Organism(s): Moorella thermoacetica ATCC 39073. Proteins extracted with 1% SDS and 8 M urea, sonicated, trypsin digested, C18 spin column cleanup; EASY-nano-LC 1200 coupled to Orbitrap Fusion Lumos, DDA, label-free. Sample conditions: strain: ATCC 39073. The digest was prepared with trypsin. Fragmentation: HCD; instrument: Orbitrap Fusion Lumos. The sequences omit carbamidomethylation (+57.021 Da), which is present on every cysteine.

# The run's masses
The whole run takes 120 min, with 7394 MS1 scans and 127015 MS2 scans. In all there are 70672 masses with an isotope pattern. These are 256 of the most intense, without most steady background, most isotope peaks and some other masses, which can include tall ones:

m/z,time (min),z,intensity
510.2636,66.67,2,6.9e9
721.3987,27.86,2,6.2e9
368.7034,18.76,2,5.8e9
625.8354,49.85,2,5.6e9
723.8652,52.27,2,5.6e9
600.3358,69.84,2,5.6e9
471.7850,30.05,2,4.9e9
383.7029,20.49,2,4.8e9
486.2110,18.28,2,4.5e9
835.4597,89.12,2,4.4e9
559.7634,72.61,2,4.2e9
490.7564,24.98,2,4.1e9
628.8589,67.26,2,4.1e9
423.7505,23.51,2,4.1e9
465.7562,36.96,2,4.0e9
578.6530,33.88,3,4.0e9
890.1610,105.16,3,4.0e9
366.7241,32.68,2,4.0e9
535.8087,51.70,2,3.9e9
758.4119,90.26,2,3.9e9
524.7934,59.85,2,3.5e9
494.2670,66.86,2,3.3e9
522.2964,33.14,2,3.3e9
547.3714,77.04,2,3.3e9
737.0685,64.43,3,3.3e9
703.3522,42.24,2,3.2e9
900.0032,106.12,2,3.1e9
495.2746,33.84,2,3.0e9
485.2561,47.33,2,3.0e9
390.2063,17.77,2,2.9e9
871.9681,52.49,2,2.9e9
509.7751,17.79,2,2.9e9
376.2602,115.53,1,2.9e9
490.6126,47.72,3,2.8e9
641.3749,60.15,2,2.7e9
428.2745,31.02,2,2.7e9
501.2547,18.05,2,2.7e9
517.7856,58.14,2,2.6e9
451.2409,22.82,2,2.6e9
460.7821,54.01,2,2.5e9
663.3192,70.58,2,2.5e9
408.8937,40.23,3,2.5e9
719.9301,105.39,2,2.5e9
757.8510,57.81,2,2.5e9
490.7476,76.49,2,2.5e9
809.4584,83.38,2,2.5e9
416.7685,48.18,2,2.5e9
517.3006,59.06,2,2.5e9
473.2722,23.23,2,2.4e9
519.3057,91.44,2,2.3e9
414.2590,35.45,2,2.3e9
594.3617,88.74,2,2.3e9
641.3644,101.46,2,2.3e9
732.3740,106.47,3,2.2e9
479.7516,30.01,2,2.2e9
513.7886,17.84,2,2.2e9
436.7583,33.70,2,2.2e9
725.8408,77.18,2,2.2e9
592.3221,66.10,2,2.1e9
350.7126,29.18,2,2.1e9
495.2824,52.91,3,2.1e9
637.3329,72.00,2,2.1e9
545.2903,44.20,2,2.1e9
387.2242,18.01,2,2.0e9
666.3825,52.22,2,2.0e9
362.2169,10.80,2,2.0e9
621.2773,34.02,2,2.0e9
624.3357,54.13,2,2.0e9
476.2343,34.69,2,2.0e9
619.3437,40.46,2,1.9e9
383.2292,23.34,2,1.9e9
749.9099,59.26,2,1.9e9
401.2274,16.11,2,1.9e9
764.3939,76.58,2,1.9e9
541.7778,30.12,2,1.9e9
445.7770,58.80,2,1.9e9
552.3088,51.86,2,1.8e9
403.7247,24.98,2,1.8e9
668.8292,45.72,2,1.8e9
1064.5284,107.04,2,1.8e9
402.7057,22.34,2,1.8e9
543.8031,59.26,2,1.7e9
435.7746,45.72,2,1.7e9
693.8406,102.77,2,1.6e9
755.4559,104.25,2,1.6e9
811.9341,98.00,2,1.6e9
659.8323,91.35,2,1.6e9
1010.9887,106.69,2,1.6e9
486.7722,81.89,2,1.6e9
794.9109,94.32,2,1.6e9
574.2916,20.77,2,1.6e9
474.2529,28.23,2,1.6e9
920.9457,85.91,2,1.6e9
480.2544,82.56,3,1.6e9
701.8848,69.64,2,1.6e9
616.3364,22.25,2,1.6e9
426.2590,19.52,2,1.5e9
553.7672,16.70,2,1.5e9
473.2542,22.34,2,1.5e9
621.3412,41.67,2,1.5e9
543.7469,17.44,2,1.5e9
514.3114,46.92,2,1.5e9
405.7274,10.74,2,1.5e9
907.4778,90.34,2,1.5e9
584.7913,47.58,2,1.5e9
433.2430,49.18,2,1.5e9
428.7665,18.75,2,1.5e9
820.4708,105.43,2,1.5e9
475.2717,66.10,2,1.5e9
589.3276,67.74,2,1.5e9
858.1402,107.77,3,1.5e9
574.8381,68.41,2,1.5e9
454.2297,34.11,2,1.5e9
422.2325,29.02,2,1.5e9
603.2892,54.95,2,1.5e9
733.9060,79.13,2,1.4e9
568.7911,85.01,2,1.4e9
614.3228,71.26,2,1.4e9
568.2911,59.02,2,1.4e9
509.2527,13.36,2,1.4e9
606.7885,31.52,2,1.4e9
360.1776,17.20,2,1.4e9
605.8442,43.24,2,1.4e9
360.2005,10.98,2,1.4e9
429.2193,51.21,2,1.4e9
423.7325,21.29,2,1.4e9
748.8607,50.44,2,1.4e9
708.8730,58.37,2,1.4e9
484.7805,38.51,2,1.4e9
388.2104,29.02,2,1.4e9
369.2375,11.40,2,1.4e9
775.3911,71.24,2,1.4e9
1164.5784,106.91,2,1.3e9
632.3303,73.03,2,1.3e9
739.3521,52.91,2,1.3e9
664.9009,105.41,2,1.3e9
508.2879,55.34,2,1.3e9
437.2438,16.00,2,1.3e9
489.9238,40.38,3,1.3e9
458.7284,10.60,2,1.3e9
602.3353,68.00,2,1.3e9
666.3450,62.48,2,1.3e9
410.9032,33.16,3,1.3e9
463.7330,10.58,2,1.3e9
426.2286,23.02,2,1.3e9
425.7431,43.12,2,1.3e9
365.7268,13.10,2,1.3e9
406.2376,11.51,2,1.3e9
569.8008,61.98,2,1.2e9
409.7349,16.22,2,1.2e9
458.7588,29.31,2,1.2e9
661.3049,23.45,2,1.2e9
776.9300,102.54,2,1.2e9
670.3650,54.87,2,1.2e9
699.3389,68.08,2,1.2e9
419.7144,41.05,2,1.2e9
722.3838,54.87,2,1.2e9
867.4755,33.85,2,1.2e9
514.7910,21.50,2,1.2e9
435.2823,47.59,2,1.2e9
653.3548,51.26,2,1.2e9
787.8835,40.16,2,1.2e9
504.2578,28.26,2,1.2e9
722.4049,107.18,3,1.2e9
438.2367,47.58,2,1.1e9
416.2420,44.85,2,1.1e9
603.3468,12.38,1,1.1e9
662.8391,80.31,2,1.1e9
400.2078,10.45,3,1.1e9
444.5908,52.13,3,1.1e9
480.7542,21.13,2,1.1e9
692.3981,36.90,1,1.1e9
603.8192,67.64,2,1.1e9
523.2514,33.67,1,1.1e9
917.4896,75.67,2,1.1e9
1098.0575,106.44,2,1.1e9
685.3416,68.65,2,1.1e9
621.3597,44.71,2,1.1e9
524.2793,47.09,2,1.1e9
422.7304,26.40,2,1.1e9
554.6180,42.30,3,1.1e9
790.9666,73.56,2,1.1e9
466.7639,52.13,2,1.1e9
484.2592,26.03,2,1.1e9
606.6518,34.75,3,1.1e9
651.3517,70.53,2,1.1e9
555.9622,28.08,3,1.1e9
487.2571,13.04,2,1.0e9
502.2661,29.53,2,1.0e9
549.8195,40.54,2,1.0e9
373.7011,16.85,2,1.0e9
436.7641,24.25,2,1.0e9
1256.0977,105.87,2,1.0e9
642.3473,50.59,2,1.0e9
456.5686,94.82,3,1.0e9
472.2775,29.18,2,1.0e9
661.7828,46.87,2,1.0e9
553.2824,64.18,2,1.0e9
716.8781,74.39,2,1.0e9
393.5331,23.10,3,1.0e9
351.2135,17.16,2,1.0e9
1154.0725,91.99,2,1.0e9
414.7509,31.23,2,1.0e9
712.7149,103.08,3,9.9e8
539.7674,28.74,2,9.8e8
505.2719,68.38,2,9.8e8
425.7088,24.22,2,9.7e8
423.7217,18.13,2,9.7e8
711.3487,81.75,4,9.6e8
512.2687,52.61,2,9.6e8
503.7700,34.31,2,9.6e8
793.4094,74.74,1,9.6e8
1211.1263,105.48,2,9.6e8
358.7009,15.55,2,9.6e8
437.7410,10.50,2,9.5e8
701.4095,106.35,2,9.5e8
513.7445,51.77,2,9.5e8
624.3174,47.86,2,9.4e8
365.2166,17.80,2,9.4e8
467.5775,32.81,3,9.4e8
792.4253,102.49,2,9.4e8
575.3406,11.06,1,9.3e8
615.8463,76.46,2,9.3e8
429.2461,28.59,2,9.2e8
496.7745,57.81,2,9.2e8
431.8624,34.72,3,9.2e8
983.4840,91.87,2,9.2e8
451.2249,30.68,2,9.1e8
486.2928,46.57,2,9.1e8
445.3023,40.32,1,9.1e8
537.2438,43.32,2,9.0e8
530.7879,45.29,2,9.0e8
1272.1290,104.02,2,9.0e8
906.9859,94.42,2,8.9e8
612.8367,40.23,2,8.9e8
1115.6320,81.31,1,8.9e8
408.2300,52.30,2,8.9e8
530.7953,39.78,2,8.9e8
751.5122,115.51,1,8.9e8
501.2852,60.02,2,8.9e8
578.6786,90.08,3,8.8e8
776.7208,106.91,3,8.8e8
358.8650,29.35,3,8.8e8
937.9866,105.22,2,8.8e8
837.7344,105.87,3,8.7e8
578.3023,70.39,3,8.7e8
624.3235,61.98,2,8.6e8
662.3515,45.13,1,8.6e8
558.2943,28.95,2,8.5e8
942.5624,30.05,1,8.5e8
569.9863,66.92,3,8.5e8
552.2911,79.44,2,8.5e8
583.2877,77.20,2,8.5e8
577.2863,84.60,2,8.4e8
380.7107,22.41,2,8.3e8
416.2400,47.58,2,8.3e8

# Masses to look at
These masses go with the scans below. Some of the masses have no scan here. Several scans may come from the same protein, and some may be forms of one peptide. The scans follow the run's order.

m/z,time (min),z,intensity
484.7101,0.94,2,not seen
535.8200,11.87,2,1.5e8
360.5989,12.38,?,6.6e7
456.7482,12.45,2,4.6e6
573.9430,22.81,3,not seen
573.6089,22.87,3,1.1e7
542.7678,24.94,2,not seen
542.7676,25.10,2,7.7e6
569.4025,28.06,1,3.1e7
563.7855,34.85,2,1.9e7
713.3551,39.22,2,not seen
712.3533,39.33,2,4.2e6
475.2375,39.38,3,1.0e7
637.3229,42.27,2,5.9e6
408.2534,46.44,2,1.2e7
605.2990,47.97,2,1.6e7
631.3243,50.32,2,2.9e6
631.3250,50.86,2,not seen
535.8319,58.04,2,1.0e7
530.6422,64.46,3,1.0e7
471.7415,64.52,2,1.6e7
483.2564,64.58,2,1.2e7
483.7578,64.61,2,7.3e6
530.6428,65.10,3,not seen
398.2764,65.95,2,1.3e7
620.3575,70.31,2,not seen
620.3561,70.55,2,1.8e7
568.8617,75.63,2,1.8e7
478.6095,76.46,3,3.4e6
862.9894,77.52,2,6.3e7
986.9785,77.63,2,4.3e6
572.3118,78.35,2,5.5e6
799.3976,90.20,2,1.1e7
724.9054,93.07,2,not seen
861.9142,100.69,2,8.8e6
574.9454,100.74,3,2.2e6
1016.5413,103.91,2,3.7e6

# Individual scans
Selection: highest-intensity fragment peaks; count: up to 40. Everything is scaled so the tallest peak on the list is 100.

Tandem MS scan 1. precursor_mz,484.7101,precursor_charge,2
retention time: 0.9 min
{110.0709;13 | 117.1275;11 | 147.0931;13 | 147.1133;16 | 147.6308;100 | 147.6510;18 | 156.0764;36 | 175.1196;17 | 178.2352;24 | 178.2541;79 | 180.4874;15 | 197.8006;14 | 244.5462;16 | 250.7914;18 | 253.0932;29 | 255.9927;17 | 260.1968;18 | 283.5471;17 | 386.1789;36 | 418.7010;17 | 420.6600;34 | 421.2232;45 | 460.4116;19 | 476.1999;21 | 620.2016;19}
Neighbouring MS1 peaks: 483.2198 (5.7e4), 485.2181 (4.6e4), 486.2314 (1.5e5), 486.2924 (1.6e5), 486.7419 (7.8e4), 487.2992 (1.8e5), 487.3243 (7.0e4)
Marked peaks: none made
Likeliest peptide: none found

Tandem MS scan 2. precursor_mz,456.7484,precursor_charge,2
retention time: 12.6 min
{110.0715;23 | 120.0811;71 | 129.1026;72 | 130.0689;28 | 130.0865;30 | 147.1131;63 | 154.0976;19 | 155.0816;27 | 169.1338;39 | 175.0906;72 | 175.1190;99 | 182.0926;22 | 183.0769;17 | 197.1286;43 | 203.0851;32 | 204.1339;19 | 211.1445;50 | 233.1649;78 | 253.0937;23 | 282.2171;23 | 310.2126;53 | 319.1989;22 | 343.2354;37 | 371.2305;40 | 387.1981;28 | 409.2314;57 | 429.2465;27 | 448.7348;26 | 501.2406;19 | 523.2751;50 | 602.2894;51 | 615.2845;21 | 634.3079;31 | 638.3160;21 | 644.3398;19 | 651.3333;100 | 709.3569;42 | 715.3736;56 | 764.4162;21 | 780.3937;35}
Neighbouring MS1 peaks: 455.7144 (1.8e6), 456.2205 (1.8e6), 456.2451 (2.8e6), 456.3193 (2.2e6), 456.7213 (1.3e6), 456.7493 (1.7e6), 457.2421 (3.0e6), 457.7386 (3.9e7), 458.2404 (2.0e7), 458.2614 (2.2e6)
Marked peaks:
651.3333	b6
175.1190	y1
110.0715	immonium H
615.2845	y5
Likeliest peptide: IAITDHSR (35%)
Source protein: DNA polymerase beta (Moth_1748, Q2RHP0), if the peptide is right

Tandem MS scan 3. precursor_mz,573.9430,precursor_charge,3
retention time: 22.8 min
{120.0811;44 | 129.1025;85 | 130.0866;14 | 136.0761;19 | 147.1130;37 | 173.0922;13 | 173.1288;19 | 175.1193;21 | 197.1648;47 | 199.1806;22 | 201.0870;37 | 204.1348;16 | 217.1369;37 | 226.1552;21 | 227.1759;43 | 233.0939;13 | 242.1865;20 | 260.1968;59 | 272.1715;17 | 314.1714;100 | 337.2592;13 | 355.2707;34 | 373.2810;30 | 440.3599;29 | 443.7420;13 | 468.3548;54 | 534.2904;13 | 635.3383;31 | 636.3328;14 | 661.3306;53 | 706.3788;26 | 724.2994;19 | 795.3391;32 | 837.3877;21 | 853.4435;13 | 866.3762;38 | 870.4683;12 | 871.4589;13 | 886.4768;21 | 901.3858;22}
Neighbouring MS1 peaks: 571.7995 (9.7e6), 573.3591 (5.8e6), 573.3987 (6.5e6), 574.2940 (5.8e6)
Marked peaks:
129.1025	y1-H2O
120.0811	immonium F
866.3762	b11
147.1130	y1
795.3391	b10
635.3383	y7
706.3788	y8
724.2994	b9
130.0866	y1-NH3
534.2904	y6
853.4435	y9
Likeliest peptide: GGGSHGEAAAAFATSGATAK selected as M+1 (90%)
Source protein: DNA polymerase beta (Moth_1748, Q2RHP0)

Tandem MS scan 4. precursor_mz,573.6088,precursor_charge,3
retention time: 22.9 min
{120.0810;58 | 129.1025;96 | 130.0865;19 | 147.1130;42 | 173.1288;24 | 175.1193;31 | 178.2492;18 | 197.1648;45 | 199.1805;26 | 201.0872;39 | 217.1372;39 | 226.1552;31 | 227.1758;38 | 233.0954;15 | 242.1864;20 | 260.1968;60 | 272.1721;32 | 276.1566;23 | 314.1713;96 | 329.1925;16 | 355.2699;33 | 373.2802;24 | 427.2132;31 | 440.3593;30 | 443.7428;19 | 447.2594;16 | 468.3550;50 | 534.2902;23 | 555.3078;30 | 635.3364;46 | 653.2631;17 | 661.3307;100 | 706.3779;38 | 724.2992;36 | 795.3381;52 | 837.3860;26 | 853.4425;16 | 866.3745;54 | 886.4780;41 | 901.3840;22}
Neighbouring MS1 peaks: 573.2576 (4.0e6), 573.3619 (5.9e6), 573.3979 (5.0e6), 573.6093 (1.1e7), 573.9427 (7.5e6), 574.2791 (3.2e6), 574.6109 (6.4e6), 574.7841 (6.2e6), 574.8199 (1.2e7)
Marked peaks:
129.1025	y1-H2O
120.0810	immonium F
866.3745	b11
795.3381	b10
635.3364	y7
147.1130	y1
706.3779	y8
724.2992	b9
534.2902	y6
130.0865	y1-NH3
653.2631	b8
853.4425	y9
447.2594	y5
Likeliest peptide: GGGSHGEAAAAFATSGATAK (90%)
Source protein: DNA polymerase beta (Moth_1748, Q2RHP0)

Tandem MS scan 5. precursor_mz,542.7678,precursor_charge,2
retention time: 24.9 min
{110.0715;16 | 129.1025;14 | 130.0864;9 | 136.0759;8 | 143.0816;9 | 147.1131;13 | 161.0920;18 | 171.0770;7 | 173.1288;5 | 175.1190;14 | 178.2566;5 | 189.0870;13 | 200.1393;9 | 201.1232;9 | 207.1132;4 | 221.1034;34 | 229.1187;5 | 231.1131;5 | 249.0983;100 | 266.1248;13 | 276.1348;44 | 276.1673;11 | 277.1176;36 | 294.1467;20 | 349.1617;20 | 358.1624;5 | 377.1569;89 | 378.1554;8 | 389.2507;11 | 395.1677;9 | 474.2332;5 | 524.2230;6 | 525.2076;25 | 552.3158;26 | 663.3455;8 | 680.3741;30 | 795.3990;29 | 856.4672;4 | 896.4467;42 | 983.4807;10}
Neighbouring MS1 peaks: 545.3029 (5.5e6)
Marked peaks:
896.4467	y7
680.3741	y5
795.3990	y6
552.3158	y4
161.0920	a2
175.1190	y1
189.0870	b2
389.2507	y3
276.1673	y2
983.4807	y8
136.0759	immonium Y
663.3455	y5-NH3
171.0770	b2-H2O
Likeliest peptide: TSTDQYLTR (99%)
Source protein: Stage 0 sporulation protein A homolog (Moth_2172, Q2RGH8)

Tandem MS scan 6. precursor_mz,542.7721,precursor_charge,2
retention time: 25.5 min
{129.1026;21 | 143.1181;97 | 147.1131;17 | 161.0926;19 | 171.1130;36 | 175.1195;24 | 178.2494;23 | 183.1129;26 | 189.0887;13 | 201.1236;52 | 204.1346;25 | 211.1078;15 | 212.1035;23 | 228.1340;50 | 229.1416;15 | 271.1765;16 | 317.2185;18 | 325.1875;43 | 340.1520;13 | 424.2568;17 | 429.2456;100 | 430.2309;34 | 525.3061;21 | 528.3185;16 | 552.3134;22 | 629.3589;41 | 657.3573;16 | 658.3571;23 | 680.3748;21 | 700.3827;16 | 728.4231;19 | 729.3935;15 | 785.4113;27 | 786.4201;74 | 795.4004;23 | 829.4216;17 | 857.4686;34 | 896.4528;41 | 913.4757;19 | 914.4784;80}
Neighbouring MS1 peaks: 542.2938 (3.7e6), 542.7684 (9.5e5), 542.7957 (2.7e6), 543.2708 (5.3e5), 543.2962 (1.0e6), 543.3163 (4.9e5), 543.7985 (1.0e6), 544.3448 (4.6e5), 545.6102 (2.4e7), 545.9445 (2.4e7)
Same precursor as scan 5. The peaks in common include that scan's b2, y1, y4, y5, y6 and y7.
Marked peaks:
896.4528	y7
175.1195	y1
795.4004	y6
552.3134	y4
680.3748	y5
161.0926	a2
189.0887	b2
Likeliest peptide: TSTDQYLTR (90%)
Source protein: Stage 0 sporulation protein A homolog (Moth_2172, Q2RGH8)
Looks chimeric with: GLGAGANPEIGK, 2+, precursor 542.29. Ions: y1 147.1131, b2 171.1130, y2 204.1346, b3 228.1340, y3 317.2185, y6 657.3573, y10 913.4757

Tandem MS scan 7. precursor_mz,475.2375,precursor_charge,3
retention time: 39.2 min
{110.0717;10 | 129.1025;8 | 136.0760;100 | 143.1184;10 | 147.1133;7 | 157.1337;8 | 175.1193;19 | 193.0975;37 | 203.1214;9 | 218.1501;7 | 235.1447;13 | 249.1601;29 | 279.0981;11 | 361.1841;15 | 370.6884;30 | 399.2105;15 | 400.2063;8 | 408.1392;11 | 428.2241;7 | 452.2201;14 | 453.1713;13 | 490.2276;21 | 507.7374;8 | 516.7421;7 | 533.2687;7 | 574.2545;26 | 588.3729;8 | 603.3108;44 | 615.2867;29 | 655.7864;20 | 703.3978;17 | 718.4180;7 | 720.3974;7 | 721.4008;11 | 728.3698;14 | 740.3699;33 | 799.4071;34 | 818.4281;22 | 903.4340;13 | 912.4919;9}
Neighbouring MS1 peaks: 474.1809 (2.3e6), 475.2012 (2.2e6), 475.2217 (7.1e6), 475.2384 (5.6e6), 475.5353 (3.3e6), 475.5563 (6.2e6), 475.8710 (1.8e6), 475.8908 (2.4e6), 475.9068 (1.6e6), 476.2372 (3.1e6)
Marked peaks:
136.0760	immonium Y
193.0975	a2
799.4071	y7
615.2867	y5
175.1193	y1
399.2105	y3
728.3698	y6
110.0717	immonium H
912.4919	y8
400.2063	y7++
Likeliest peptide: GYQYIAITDHSR (99%)
Source protein: DNA polymerase beta (Moth_1748, Q2RHP0)
Looks chimeric with: IYDEYHLEGER, 3+, precursor 475.22. Ions: y3 361.1841, y4 490.2276, y5 603.3108, y6 740.3699, y7 903.4340

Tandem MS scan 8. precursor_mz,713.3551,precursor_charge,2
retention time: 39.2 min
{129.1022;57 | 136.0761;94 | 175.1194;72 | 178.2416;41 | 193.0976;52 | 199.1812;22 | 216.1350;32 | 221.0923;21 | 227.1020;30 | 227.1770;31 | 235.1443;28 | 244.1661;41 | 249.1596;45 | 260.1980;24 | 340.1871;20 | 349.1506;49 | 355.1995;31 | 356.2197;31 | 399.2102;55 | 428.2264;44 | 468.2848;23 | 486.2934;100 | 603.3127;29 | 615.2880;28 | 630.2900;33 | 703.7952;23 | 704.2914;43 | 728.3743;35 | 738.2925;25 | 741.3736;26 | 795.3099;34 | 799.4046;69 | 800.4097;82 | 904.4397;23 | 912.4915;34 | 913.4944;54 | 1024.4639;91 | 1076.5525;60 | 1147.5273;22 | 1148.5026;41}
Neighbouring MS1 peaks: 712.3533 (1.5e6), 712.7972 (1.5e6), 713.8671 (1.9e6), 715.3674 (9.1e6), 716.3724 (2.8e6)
Marked peaks:
136.0761	immonium Y
800.4097	y7 13C
175.1194	y1
799.4046	y7
399.2102	y3
913.4944	y8 13C
193.0976	a2
349.1506	b3
728.3743	y6
912.4915	y8
615.2880	y5
221.0923	b2
Likeliest peptide: GYQYIAITDHSR selected as M+2 (99%)
Source protein: DNA polymerase beta (Moth_1748, Q2RHP0)

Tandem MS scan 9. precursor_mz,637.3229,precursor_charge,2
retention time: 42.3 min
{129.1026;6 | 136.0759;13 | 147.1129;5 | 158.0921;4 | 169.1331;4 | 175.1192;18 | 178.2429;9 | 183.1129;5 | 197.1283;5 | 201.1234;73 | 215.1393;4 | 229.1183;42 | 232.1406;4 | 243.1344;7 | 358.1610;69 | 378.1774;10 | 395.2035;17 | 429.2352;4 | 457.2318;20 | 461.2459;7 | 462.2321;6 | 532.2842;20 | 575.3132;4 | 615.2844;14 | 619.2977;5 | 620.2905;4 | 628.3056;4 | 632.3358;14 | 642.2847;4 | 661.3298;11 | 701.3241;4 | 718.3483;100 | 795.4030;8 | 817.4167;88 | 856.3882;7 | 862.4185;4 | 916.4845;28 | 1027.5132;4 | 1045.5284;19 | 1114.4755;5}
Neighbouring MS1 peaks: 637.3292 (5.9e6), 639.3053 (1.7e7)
Marked peaks:
718.3483	y7
817.4167	y8
201.1234	a2
358.1610	b3
229.1183	b2
916.4845	y9
532.2842	y5
457.2318	b4
1045.5284	y10
175.1192	y1
661.3298	y6
461.2459	y4
243.1344	IE internal
1027.5132	y10-H2O
158.0921	y1-NH3
215.1393	IE-CO internal
701.3241	y7-NH3
429.2352	a4
Likeliest peptide: DIEVVGEATNAR (99%)
Source protein: Stage 0 sporulation protein A homolog (Moth_2172, Q2RGH8)
Looks chimeric with: GRDEPSVDEEYGLTEGR, 3+, precursor 636.96. Ions: y2 232.1406, y4 462.2321, y5 575.3132, y6 632.3358, b6 642.2847, y7 795.4030

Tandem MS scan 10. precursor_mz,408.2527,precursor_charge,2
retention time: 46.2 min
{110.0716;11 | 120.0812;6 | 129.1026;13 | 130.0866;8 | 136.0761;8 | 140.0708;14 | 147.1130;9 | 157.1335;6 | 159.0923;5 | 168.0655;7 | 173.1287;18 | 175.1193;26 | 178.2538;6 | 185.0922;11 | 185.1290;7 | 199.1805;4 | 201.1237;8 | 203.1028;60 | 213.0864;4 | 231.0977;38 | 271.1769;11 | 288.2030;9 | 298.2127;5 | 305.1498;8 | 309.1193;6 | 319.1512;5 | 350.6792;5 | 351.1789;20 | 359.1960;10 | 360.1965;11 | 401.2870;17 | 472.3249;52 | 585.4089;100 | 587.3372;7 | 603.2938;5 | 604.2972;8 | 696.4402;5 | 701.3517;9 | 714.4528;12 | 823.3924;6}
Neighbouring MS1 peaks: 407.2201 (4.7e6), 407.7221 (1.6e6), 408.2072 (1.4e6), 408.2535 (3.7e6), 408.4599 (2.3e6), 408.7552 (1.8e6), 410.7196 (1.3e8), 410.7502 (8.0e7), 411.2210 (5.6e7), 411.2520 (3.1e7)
Marked peaks:
585.4089	y5
203.1028	a2
472.3249	y4
231.0977	b2
175.1193	y1
401.2870	y3
714.4528	y6
271.1769	y2-NH3
288.2030	y2
185.1290	LA internal
157.1335	LA-CO internal
298.2127	LAI internal
696.4402	y6-H2O
213.0864	b2-H2O
Likeliest peptide: TELAILR (99%)
Source protein: DNA polymerase beta (Moth_1748, Q2RHP0)

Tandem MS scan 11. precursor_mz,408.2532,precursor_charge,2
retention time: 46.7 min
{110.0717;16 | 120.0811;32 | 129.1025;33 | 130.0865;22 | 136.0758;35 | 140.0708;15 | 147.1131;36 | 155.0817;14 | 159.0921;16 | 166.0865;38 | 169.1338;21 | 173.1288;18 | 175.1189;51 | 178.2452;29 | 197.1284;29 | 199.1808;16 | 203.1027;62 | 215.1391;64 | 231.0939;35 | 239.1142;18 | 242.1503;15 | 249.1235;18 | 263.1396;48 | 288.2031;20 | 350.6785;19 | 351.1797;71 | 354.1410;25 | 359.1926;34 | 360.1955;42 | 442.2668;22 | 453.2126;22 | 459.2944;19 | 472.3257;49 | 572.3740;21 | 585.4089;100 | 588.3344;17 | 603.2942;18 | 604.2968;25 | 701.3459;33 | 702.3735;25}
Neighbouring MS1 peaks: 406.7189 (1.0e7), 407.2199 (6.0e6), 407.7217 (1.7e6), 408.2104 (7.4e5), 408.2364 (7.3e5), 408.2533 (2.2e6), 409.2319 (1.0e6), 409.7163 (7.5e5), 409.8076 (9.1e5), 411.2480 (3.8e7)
Same precursor as scan 10. Shared peaks include that scan's y1, y2, y4 and y5.
Marked peaks:
585.4089	y5
203.1027	a2
175.1189	y1
472.3257	y4
288.2031	y2
Likeliest peptide: TELAILR (98%)
Source protein: DNA polymerase beta (Moth_1748, Q2RHP0)

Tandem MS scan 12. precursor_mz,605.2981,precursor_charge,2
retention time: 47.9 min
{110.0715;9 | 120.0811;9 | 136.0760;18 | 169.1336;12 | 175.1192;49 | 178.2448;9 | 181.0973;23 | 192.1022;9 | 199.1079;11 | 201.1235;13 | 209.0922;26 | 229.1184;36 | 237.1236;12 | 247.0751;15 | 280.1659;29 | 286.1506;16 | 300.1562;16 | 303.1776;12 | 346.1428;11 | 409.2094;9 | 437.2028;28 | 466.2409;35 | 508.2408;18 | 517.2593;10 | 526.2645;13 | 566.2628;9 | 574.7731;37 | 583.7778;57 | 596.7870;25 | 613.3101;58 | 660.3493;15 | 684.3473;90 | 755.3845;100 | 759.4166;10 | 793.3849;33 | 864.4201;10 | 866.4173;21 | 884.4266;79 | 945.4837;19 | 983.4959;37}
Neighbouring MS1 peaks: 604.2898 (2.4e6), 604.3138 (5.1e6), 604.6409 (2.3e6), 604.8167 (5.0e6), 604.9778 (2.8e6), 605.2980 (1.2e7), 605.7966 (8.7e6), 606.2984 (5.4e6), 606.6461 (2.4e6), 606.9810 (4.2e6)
Marked peaks:
755.3845	y6
684.3473	y5
884.4266	y7
613.3101	y4
175.1192	y1
983.4959	y8
229.1184	VE internal
466.2409	y3
437.2028	b4-H2O
209.0922	b2-H2O
596.7870	p-NH3++
866.4173	y7-H2O
136.0760	immonium Y
508.2408	b5-H2O
300.1562	VEA internal
286.1506	y2-NH3
201.1235	VE-CO internal
303.1776	y2
199.1079	a2
120.0811	immonium F
Likeliest peptide: EPVEAAFYQR (99%)
Source protein: DNA polymerase beta (Moth_1748, Q2RHP0)

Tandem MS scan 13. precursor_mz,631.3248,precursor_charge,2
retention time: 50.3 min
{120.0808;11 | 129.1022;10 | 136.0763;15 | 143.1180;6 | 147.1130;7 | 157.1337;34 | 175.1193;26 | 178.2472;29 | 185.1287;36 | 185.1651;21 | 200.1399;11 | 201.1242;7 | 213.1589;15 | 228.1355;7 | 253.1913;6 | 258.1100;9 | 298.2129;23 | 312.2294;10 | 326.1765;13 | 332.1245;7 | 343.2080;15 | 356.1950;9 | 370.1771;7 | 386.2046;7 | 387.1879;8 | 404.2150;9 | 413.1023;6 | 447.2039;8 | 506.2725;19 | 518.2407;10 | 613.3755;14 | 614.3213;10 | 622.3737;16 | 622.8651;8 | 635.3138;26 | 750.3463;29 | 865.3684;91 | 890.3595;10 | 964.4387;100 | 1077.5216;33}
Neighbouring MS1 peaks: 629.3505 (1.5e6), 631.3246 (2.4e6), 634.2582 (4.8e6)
Marked peaks:
964.4387	y8
865.3684	y7
185.1287	b2
157.1337	a2
1077.5216	y9
750.3463	y6
635.3138	y5
175.1193	y1
298.2129	b3
185.1651	IV-CO internal
506.2725	y4
136.0763	immonium Y
343.2080	y3
213.1589	IV internal
Likeliest peptide: ALIVDDEYPAR (99%)
Source protein: Stage 0 sporulation protein A homolog (Moth_2172, Q2RGH8)

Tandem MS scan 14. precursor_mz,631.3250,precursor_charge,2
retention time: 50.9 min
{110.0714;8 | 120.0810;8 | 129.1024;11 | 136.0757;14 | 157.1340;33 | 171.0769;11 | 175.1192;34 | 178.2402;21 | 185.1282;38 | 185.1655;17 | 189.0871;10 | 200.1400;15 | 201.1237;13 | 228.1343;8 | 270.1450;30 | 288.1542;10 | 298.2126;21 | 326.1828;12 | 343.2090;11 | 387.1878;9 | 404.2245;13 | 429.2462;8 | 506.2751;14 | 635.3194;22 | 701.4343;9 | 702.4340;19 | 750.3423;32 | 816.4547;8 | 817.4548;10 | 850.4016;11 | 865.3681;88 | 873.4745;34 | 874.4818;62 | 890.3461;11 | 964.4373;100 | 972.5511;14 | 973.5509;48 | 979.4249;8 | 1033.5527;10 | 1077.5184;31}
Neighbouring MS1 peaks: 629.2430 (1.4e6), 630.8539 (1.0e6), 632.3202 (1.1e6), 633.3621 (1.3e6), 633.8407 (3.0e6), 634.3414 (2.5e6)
Same precursor as scan 13. Shared peaks include that scan's y1, y3, y4, y5, y6, y7, y8 and y9.
Marked peaks:
964.4373	y8
865.3681	y7
185.1282	b2
175.1192	y1
157.1340	a2
750.3423	y6
1077.5184	y9
635.3194	y5
298.2126	b3
506.2751	y4
136.0757	immonium Y
326.1828	y3-NH3
343.2090	y3
Likeliest peptide: ALIVDDEYPAR (99%)
Source protein: Stage 0 sporulation protein A homolog (Moth_2172, Q2RGH8)

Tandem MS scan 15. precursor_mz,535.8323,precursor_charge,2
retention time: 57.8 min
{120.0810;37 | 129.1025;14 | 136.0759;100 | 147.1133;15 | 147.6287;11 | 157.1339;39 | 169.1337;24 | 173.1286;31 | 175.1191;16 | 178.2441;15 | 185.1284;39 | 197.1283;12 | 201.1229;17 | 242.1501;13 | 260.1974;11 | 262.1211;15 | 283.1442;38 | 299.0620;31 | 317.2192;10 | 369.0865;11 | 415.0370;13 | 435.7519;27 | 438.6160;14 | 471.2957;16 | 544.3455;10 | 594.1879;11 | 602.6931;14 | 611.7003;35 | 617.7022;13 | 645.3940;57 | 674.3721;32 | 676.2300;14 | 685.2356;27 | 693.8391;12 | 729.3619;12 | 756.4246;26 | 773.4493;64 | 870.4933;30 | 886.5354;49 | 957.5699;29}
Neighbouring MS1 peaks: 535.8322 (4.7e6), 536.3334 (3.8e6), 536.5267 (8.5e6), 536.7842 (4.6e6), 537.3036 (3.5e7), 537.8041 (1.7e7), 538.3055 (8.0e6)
Marked peaks:
773.4493	y7
645.3940	y6
886.5354	y8
185.1284	b2
157.1339	a2
957.5699	y9
756.4246	y7-NH3
147.1133	y1
129.1025	y1-H2O
260.1974	y2
544.3455	y5
317.2192	y3
Likeliest peptide: LALQTNLGLK (99%)
Source protein: DNA polymerase beta (Moth_1748, Q2RHP0)

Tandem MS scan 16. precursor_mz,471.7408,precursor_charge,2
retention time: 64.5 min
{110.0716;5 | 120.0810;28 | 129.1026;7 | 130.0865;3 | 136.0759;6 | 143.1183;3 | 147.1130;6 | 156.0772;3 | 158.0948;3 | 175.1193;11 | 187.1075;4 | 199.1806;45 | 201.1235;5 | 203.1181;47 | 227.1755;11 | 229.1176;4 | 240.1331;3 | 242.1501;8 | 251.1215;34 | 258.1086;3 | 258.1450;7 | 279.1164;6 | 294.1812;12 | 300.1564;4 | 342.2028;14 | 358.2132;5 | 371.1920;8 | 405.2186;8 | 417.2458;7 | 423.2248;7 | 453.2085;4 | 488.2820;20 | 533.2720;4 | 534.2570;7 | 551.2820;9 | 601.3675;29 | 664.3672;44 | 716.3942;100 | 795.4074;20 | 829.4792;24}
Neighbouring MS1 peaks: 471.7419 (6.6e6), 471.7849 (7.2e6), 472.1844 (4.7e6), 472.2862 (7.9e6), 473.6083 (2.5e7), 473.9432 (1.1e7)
Marked peaks:
664.3672	y5
251.1215	a2
120.0810	immonium F
795.4074	y6
294.1812	y2
551.2820	y4
371.1920	LQE internal
423.2248	y3
534.2570	y4-NH3
129.1026	y1-H2O
147.1130	y1
279.1164	b2
533.2720	y4-H2O
130.0865	y1-NH3
Likeliest peptide: FMLQEFK (99%)
Source protein: Stage 0 sporulation protein A homolog (Moth_2172, Q2RGH8)
Looks chimeric with: LLDLALER, 2+, precursor 471.78. Ions: y1 175.1193, b2 227.1755, b3 342.2028, y3 417.2458, y4 488.2820, y5 601.3675, y6 716.3942, y7 829.4792

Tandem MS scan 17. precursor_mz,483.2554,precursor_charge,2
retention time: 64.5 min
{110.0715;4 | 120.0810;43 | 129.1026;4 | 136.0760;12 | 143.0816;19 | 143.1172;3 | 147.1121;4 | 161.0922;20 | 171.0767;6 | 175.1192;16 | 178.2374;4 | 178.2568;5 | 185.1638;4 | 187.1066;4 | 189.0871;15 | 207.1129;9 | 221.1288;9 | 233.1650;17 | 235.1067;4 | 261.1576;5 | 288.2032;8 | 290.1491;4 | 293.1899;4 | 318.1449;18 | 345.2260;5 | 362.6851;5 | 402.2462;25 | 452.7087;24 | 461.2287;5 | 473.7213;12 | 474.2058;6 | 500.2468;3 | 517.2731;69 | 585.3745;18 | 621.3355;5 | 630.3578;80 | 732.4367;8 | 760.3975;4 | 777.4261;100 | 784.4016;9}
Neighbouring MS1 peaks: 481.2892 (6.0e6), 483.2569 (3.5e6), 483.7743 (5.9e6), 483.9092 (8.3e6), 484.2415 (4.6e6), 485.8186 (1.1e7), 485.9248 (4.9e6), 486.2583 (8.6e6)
Marked peaks:
777.4261	y6
630.3578	y5
517.2731	y4
120.0810	immonium F
402.2462	y3
161.0922	a2
318.1449	b3-H2O
233.1650	FL-CO internal
175.1192	y1
189.0871	b2
288.2032	y2
171.0767	b2-H2O
261.1576	FL internal
760.3975	y6-NH3
500.2468	y4-NH3
Likeliest peptide: STFLDNLR (99%)
Source protein: DNA polymerase beta (Moth_1748, Q2RHP0)

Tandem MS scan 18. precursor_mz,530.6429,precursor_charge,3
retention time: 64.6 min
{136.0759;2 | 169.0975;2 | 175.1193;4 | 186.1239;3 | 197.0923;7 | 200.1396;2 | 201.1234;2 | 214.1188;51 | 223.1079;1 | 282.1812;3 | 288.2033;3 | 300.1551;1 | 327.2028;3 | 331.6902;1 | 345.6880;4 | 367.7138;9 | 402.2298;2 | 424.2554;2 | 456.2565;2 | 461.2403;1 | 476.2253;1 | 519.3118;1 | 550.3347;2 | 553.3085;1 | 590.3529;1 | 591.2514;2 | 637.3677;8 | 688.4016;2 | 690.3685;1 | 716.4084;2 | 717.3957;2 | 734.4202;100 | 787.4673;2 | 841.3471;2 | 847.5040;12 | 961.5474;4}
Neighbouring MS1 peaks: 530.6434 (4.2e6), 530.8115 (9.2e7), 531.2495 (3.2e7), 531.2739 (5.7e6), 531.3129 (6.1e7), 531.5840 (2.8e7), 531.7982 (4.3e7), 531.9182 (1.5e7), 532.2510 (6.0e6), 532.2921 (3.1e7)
Marked peaks:
345.6880	b6++
175.1193	y1
288.2033	y2
787.4673	y7
402.2298	b7++
688.4016	y6
456.2565	b4
690.3685	b6
553.3085	b5
519.3118	y9++
Likeliest peptide: RGELPHLVTLADIR (90%)
Source protein: DNA polymerase beta (Moth_1748, Q2RHP0)

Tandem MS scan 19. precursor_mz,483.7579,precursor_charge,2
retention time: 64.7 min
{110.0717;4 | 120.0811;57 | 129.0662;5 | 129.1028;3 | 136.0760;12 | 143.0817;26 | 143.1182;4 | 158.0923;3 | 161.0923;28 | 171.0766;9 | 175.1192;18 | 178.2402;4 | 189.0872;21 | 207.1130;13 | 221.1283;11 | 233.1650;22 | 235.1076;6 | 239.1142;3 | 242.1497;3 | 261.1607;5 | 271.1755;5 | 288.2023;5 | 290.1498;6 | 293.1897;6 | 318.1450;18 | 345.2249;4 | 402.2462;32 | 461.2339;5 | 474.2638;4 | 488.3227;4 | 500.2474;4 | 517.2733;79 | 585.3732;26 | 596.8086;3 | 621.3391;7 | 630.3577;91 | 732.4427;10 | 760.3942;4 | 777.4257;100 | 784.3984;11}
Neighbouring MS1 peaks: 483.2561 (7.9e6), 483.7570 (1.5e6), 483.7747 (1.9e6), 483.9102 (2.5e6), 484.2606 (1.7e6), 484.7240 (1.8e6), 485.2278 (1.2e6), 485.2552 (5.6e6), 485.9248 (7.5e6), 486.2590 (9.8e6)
Marked peaks:
777.4257	y6
630.3577	y5
517.2733	y4
120.0811	immonium F
402.2462	y3
161.0923	a2
233.1650	FL-CO internal
189.0872	b2
318.1450	b3-H2O
175.1192	y1
171.0766	b2-H2O
261.1607	FL internal
288.2023	y2
271.1755	y2-NH3
500.2474	y4-NH3
760.3942	y6-NH3
158.0923	y1-NH3
Likeliest peptide: STFLDNLR selected as M+1 (99%)
Source protein: DNA polymerase beta (Moth_1748, Q2RHP0)

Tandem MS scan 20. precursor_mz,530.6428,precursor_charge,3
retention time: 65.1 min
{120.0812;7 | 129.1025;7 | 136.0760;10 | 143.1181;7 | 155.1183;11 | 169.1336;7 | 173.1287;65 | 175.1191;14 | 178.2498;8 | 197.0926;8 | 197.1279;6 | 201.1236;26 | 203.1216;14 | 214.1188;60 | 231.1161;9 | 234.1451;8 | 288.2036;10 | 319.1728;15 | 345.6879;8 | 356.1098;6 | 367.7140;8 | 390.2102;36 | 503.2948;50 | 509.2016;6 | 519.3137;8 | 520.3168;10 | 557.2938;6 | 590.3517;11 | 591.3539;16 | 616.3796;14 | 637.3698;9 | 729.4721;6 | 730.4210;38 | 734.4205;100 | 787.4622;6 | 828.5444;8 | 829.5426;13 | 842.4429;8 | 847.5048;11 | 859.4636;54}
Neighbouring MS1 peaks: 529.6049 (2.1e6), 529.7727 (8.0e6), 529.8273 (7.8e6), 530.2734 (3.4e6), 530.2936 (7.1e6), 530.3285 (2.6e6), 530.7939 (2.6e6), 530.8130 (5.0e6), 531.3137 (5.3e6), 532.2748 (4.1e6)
The same precursor as scan 18. Recurring here: that scan's b6++, y1, y2, y7 and y9++.
Marked peaks:
175.1191	y1
288.2036	y2
345.6879	b6++
519.3137	y9++
787.4622	y7
Likeliest peptide: RGELPHLVTLADIR (90%)
Source protein: DNA polymerase beta (Moth_1748, Q2RHP0)

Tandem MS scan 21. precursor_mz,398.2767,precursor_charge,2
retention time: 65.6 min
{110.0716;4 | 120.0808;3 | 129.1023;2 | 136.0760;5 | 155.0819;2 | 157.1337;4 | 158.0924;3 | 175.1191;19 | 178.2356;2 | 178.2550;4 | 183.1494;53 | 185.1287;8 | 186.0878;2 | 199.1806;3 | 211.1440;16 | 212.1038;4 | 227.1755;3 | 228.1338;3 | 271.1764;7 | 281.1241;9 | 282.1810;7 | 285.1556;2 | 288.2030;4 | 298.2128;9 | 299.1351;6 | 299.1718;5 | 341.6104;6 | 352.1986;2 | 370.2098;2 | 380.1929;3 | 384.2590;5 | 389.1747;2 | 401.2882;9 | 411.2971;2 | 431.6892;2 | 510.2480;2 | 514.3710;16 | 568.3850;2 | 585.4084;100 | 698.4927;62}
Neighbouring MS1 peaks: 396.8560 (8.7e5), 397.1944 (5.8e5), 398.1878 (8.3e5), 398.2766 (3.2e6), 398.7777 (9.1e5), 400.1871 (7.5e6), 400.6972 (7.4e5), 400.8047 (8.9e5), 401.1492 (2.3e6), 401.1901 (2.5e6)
Marked peaks:
585.4084	y5
698.4927	y6
183.1494	a2
175.1191	y1
514.3710	y4
211.1440	b2
401.2882	y3
298.2128	LAL internal
185.1287	LA internal
271.1764	y2-NH3
282.1810	b3
384.2590	y3-NH3
288.2030	y2
157.1337	LA-CO internal
158.0924	y1-NH3
227.1755	LL internal
199.1806	LL-CO internal
411.2971	LALL internal
568.3850	y5-NH3
Likeliest peptide: PLALLLR (99%)
Source protein: DNA polymerase beta (Moth_1748, Q2RHP0)

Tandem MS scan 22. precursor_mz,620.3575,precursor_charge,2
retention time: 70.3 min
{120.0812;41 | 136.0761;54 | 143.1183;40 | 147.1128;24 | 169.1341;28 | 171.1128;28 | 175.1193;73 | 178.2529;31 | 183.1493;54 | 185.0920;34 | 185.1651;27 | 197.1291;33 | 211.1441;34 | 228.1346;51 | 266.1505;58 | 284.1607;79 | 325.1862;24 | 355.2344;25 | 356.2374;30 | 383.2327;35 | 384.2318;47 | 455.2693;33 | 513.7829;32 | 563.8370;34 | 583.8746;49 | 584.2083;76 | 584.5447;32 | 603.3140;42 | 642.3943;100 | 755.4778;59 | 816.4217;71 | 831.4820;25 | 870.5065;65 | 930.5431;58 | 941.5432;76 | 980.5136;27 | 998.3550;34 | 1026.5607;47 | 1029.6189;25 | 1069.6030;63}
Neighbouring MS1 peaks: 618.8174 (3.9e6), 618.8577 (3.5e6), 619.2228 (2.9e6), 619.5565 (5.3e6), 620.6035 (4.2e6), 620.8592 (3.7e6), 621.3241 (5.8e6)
Marked peaks:
642.3943	y6
941.5432	y9
175.1193	y1
870.5065	y8
1069.6030	y11
755.4778	y7
228.1346	b3
143.1183	a2
171.1128	b2
Likeliest peptide: GLGAADLGLVTPR (99%)
Source protein: DNA polymerase beta (Moth_1748, Q2RHP0)

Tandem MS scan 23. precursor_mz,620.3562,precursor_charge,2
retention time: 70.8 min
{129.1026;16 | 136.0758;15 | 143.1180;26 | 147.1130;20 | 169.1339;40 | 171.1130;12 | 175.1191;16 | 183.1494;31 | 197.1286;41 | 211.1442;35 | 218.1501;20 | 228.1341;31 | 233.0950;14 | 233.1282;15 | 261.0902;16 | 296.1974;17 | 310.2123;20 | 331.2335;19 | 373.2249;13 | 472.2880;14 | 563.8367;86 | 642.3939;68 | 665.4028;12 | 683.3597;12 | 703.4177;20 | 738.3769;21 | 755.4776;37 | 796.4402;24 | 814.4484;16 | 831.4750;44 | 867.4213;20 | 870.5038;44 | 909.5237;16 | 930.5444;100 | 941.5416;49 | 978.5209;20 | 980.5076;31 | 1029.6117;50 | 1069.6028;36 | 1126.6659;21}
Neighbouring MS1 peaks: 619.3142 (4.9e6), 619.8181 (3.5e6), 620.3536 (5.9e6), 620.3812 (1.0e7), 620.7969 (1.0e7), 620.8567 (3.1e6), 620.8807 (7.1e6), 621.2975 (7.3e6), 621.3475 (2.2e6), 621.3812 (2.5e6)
The same precursor as scan 22. Shared peaks include scan 22's b2, b3, y1, y6, y7, y8, y9 and y11.
Marked peaks:
642.3939	y6
941.5416	y9
870.5038	y8
755.4776	y7
1069.6028	y11
228.1341	b3
143.1180	a2
175.1191	y1
472.2880	y4
171.1130	b2
Likeliest peptide: GLGAADLGLVTPR (99%)
Source protein: DNA polymerase beta (Moth_1748, Q2RHP0)
Looks chimeric with: LPVVQQMILAK, 2+, precursor 620.38. Ions: y1 147.1130, b2 211.1442, y2 218.1501, b3 310.2123, y3 331.2335, b6 665.4028, y6 703.4177, b7 796.4402, y7 831.4750, b8 909.5237, y8 930.5444, y9 1029.6117, y10 1126.6659

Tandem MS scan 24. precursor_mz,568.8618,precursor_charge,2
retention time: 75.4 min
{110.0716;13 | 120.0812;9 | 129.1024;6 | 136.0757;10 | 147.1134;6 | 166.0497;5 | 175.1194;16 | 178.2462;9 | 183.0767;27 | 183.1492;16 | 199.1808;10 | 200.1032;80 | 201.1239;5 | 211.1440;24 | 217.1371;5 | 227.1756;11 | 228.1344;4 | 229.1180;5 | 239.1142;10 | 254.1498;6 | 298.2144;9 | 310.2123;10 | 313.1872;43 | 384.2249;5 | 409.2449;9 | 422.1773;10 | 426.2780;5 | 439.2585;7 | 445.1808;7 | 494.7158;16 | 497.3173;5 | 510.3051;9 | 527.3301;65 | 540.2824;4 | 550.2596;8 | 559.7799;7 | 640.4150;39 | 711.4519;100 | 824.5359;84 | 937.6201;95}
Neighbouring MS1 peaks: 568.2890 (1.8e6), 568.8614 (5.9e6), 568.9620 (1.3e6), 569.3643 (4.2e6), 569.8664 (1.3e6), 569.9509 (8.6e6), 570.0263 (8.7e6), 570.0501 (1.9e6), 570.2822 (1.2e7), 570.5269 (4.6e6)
Marked peaks:
711.4519	y7
937.6201	y9
824.5359	y8
200.1032	b2
527.3301	y5
313.1872	b3
640.4150	y6
183.0767	b2-NH3
211.1440	LP internal
183.1492	LP-CO internal
175.1194	y1
227.1756	LL internal
199.1808	LL-CO internal
510.3051	y5-NH3
298.2144	LLA internal
409.2449	b4-NH3
254.1498	PGV internal
Likeliest peptide: AQLLALPGVVR (99%)
Source protein: DNA polymerase beta (Moth_1748, Q2RHP0)

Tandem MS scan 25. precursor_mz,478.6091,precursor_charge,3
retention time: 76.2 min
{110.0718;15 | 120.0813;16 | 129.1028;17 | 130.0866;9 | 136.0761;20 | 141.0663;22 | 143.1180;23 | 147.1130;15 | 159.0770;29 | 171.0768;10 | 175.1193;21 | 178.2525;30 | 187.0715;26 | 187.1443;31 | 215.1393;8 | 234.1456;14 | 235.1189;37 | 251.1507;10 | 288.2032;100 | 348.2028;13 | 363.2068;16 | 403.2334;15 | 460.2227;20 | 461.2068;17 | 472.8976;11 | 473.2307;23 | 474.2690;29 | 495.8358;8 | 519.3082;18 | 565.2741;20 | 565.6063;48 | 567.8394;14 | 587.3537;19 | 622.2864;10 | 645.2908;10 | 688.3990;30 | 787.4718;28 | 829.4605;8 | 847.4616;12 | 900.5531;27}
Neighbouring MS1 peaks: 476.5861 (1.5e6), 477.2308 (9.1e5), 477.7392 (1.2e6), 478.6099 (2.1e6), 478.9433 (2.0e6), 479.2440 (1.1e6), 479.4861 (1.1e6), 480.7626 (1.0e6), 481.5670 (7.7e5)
Compared with scan 20, the neutral mass is about 156.10 Da lighter. The peaks in common include that scan's y1, y2, y7 and y9++.
Marked peaks:
288.2032	y2
235.1189	PH internal
187.1443	TL-CO internal
688.3990	y6
474.2690	y4
159.0770	a2
787.4718	y7
900.5531	y8
187.0715	b2
175.1193	y1
587.3537	y5
519.3082	y9++
403.2334	y3
110.0718	immonium H
567.8394	y10++
348.2028	LPH internal
847.4616	b8
251.1507	HL internal
215.1393	TL internal
829.4605	b8-H2O
Likeliest peptide: GELPHLVTLADIR (99%)
Source protein: DNA polymerase beta (Moth_1748, Q2RHP0)

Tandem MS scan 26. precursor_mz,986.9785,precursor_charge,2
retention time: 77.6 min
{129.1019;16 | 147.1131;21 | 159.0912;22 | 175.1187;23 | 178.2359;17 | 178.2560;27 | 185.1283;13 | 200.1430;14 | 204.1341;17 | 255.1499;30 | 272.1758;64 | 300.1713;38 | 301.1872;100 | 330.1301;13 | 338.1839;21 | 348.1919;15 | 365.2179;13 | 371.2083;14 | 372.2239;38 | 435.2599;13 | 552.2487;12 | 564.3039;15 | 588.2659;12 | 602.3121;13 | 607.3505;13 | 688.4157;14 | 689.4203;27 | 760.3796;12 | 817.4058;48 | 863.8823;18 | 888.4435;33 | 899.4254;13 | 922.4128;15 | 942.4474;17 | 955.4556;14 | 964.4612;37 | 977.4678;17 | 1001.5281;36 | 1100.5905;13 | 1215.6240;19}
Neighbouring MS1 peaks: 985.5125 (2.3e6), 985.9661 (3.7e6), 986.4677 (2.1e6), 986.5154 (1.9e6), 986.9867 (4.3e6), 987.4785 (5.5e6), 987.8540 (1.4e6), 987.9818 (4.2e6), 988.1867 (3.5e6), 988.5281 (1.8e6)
Marked peaks:
301.1872	y3
272.1758	a2
817.4058	y9
300.1713	b2
372.2239	y4
1001.5281	y11
888.4435	y10
159.0912	immonium W
147.1131	y1
1215.6240	y13
204.1341	y2
129.1019	y1-H2O
371.2083	b3
1100.5905	y12
602.3121	y6
185.1283	LA internal
330.1301	AEE internal
760.3796	y8
Likeliest peptide: WLAEEEDVLAGGTTEAPGK (99%)
Source protein: DNA polymerase beta (Moth_1748, Q2RHP0)

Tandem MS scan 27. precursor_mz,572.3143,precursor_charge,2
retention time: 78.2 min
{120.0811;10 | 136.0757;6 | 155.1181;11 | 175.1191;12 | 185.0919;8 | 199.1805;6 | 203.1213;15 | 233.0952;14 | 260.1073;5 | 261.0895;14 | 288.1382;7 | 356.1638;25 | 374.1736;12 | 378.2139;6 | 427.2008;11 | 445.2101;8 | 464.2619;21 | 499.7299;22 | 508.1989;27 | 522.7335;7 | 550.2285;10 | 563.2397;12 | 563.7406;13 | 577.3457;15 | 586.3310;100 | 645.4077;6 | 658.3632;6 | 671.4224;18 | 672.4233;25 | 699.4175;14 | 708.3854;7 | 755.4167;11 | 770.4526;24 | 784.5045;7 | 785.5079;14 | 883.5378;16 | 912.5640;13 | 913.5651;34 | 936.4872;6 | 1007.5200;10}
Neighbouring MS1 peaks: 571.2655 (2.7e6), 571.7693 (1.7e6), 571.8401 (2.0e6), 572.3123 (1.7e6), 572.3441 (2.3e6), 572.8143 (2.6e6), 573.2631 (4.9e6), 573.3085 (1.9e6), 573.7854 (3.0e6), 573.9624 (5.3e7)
Marked peaks:
586.3310	y6
356.1638	b3-H2O
770.4526	y8
883.5378	y9
699.4175	y7
261.0895	b2
233.0952	a2
175.1191	y1
374.1736	b3
427.2008	b4-H2O
445.2101	b4
Likeliest peptide: EMLAIPGLGSR (99%)
Source protein: DNA polymerase beta (Moth_1748, Q2RHP0)
Looks chimeric with: VMGALGAALLAR, 2+, precursor 571.84. Ions: b3 288.1382, y7 671.4224, y8 784.5045, y10 912.5640

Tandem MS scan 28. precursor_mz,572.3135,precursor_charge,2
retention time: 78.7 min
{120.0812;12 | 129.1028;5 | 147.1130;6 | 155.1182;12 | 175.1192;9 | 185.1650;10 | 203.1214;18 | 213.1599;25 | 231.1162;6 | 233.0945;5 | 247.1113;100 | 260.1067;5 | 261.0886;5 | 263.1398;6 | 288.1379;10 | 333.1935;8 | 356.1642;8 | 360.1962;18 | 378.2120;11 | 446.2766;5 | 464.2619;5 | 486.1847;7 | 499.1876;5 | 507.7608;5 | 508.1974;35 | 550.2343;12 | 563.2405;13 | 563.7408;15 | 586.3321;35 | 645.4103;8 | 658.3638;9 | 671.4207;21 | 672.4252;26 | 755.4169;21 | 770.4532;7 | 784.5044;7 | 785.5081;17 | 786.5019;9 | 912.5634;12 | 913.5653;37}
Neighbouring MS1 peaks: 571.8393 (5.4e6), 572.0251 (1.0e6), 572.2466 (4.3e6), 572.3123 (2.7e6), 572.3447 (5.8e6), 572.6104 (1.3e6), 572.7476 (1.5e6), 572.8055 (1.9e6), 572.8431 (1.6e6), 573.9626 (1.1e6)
The same precursor as scan 27. The peaks in common include scan 27's b2, y1, y6 and y8.
Marked peaks:
586.3321	y6
175.1192	y1
356.1642	b3-H2O
770.4532	y8
261.0886	b2
233.0945	a2
Likeliest peptide: EMLAIPGLGSR (90%)
Source protein: DNA polymerase beta (Moth_1748, Q2RHP0)
Looks chimeric with: VMGALGAALLAR, 2+, precursor 571.84. Ions: b2 231.1162, b3 288.1379, y7 671.4207, y8 784.5044, y10 912.5634

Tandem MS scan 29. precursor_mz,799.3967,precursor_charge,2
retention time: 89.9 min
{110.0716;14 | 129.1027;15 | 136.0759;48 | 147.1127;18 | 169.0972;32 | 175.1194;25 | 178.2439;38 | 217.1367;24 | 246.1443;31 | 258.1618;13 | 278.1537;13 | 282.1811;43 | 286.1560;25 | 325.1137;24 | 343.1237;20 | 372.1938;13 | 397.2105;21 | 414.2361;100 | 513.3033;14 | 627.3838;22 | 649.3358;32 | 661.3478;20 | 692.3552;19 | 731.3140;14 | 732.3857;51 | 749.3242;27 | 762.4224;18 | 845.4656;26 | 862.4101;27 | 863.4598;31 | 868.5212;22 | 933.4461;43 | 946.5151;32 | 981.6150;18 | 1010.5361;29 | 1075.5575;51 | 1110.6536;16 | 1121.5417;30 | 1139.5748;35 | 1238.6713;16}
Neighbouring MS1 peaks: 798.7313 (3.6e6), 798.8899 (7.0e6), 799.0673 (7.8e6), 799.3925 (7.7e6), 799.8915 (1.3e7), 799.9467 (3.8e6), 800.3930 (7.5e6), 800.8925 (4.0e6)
Marked peaks:
732.3857	y8
1075.5575	y11
136.0759	immonium Y
946.5151	y10
845.4656	y9
175.1194	y1
661.3478	y7
Likeliest peptide: YSDGVETIAAMAAAAR selected as M+1 (90%)
Source protein: DNA polymerase beta (Moth_1748, Q2RHP0)

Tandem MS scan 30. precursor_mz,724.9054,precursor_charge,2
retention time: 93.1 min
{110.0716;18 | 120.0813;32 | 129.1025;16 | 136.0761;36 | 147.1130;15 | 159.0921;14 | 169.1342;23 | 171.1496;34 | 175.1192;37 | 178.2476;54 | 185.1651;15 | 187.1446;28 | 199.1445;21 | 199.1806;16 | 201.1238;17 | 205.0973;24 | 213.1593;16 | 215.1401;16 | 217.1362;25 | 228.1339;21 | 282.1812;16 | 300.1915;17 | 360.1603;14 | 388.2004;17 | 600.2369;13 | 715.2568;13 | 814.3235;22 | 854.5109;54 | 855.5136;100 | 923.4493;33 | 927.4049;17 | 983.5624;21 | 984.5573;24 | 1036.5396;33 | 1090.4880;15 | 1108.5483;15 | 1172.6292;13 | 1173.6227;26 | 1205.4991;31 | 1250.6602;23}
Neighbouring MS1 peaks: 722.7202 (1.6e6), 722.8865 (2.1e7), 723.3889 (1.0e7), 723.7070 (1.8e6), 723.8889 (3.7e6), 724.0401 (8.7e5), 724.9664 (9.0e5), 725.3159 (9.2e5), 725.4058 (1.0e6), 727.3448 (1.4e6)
Marked peaks:
171.1496	a2
923.4493	y8
1036.5396	y9
120.0813	immonium F
1250.6602	y11
199.1445	b2
300.1915	b3
201.1238	y2-NH3
282.1812	b3-H2O
129.1025	y1-H2O
147.1130	y1
Likeliest peptide: VVTLLNFDDTLAK (90%)
Source protein: Agmatinase (Moth_1747, Q2RHP1)

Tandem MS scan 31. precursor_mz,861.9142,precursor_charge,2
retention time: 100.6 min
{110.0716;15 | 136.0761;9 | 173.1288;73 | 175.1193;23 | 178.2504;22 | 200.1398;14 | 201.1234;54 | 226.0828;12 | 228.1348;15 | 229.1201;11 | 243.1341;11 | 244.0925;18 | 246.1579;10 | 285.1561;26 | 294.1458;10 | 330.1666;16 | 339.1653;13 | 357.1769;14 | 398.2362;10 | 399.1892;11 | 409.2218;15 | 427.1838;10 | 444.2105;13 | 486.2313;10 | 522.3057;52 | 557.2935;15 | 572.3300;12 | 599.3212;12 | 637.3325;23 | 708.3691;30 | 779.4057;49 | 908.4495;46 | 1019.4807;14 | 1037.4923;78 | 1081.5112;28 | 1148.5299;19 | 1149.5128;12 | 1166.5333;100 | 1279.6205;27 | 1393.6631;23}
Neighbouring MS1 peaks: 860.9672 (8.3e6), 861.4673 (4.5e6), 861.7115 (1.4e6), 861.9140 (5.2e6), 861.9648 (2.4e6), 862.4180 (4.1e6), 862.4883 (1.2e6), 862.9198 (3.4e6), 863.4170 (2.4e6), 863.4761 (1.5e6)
Marked peaks:
1166.5333	y10
1037.4923	y9
173.1288	a2
201.1234	b2
522.3057	y4
779.4057	y7
908.4495	y8
708.3691	y6
1279.6205	y11
1393.6631	y12
637.3325	y5
175.1193	y1
1148.5299	y10-H2O
244.0925	EN internal
330.1666	b3
557.2935	b5
228.1348	NL internal
409.2218	y3
1019.4807	y9-H2O
357.1769	LEN internal
200.1398	NL-CO internal
444.2105	b4
339.1653	LEN-H2O internal
226.0828	EN-H2O internal
1149.5128	y10-NH3
243.1341	LE internal
229.1201	DL internal
246.1579	y2
427.1838	b4-NH3
136.0761	immonium Y
Likeliest peptide: SLENLEEEAADLYAR (99%)
Source protein: DNA polymerase beta (Moth_1748, Q2RHP0)

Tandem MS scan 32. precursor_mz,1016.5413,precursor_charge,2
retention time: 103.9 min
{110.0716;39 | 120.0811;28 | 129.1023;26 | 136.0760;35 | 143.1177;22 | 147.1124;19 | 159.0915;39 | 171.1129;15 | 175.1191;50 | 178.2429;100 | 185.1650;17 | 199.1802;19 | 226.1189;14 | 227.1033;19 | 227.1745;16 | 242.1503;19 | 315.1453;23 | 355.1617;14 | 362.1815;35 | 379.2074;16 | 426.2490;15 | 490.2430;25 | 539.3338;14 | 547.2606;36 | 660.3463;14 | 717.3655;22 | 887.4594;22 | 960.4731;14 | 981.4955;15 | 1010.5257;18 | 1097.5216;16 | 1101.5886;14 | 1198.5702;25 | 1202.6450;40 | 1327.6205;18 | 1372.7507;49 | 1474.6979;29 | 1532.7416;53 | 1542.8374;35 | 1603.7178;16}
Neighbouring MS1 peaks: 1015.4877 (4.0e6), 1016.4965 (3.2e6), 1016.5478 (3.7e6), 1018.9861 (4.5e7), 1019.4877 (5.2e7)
Marked peaks:
175.1191	y1
1372.7507	y13
1202.6450	y11
110.0716	immonium H
547.2606	b5
1542.8374	y15
362.1815	b3
490.2430	b4
887.4594	y8
717.3655	b7
379.2074	IHQ internal
1101.5886	y10
660.3463	b6
Likeliest peptide: (pyro)-QIHQGLGITTLAELEQAAR (99%)
Source protein: DNA polymerase beta (Moth_1748, Q2RHP0)

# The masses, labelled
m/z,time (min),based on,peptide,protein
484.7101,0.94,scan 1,unassigned,-
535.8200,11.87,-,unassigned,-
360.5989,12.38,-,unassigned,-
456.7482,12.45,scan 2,IAITDHSR (only a guess),"DNA polymerase beta (Q2RHP0), if the peptide is right"
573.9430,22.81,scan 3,GGGSHGEAAAAFATSGATAK selected as M+1,DNA polymerase beta (Q2RHP0)
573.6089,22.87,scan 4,GGGSHGEAAAAFATSGATAK,DNA polymerase beta (Q2RHP0)
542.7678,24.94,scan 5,TSTDQYLTR,Stage 0 sporulation protein A homolog (Q2RGH8)
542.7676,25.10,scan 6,TSTDQYLTR,Stage 0 sporulation protein A homolog (Q2RGH8)
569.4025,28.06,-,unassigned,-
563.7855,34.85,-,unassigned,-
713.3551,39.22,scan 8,GYQYIAITDHSR selected as M+2,DNA polymerase beta (Q2RHP0)
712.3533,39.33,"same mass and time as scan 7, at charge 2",GYQYIAITDHSR,DNA polymerase beta (Q2RHP0)
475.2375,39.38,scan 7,GYQYIAITDHSR,DNA polymerase beta (Q2RHP0)
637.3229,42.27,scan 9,DIEVVGEATNAR,Stage 0 sporulation protein A homolog (Q2RGH8)
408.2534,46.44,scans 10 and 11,TELAILR,DNA polymerase beta (Q2RHP0)
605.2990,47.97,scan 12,EPVEAAFYQR,DNA polymerase beta (Q2RHP0)
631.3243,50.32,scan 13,ALIVDDEYPAR,Stage 0 sporulation protein A homolog (Q2RGH8)
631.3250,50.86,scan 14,ALIVDDEYPAR,Stage 0 sporulation protein A homolog (Q2RGH8)
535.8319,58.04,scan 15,LALQTNLGLK,DNA polymerase beta (Q2RHP0)
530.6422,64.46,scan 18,RGELPHLVTLADIR,DNA polymerase beta (Q2RHP0)
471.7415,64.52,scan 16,FMLQEFK,Stage 0 sporulation protein A homolog (Q2RGH8)
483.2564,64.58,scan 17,STFLDNLR,DNA polymerase beta (Q2RHP0)
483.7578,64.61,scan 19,STFLDNLR selected as M+1,DNA polymerase beta (Q2RHP0)
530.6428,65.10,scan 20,RGELPHLVTLADIR,DNA polymerase beta (Q2RHP0)
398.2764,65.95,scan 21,PLALLLR,DNA polymerase beta (Q2RHP0)
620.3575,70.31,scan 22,GLGAADLGLVTPR,DNA polymerase beta (Q2RHP0)
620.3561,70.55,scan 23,GLGAADLGLVTPR,DNA polymerase beta (Q2RHP0)
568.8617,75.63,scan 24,AQLLALPGVVR,DNA polymerase beta (Q2RHP0)
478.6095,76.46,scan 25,GELPHLVTLADIR,DNA polymerase beta (Q2RHP0)
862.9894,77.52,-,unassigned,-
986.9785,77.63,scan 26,WLAEEEDVLAGGTTEAPGK,DNA polymerase beta (Q2RHP0)
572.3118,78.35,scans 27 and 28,EMLAIPGLGSR,DNA polymerase beta (Q2RHP0)
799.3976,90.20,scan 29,YSDGVETIAAMAAAAR selected as M+1,DNA polymerase beta (Q2RHP0)
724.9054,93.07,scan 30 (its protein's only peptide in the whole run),VVTLLNFDDTLAK,Agmatinase (Q2RHP1) (rests on one peptide)
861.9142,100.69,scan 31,SLENLEEEAADLYAR,DNA polymerase beta (Q2RHP0)
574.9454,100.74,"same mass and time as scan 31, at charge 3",SLENLEEEAADLYAR,DNA polymerase beta (Q2RHP0)
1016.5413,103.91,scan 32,(pyro)-QIHQGLGITTLAELEQAAR,DNA polymerase beta (Q2RHP0)

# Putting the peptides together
- Scans 3, 4, 7, 8, 10, 11, 12, 15, 17, 18, 19, 20, 21, 22, 23, 24, 25, 26, 27, 28, 29, 31 and 32: 16 peptides of DNA polymerase beta (Moth_1748, Q2RHP0). These scans cover residues 36-50, 76-83, 92-102, 106-124, 138-144, 163-180, 230-239, 275-326, 368-377, 399-412, 421-436 and 439-450 of its 650 residues. Scan 2 may belong here too.
- Scans 5, 6, 9, 13, 14 and 16: 4 peptides of Stage 0 sporulation protein A homolog (Moth_2172, Q2RGH8). These scans cover residues 5-15, 20-38 and 175-183 of its 252 residues.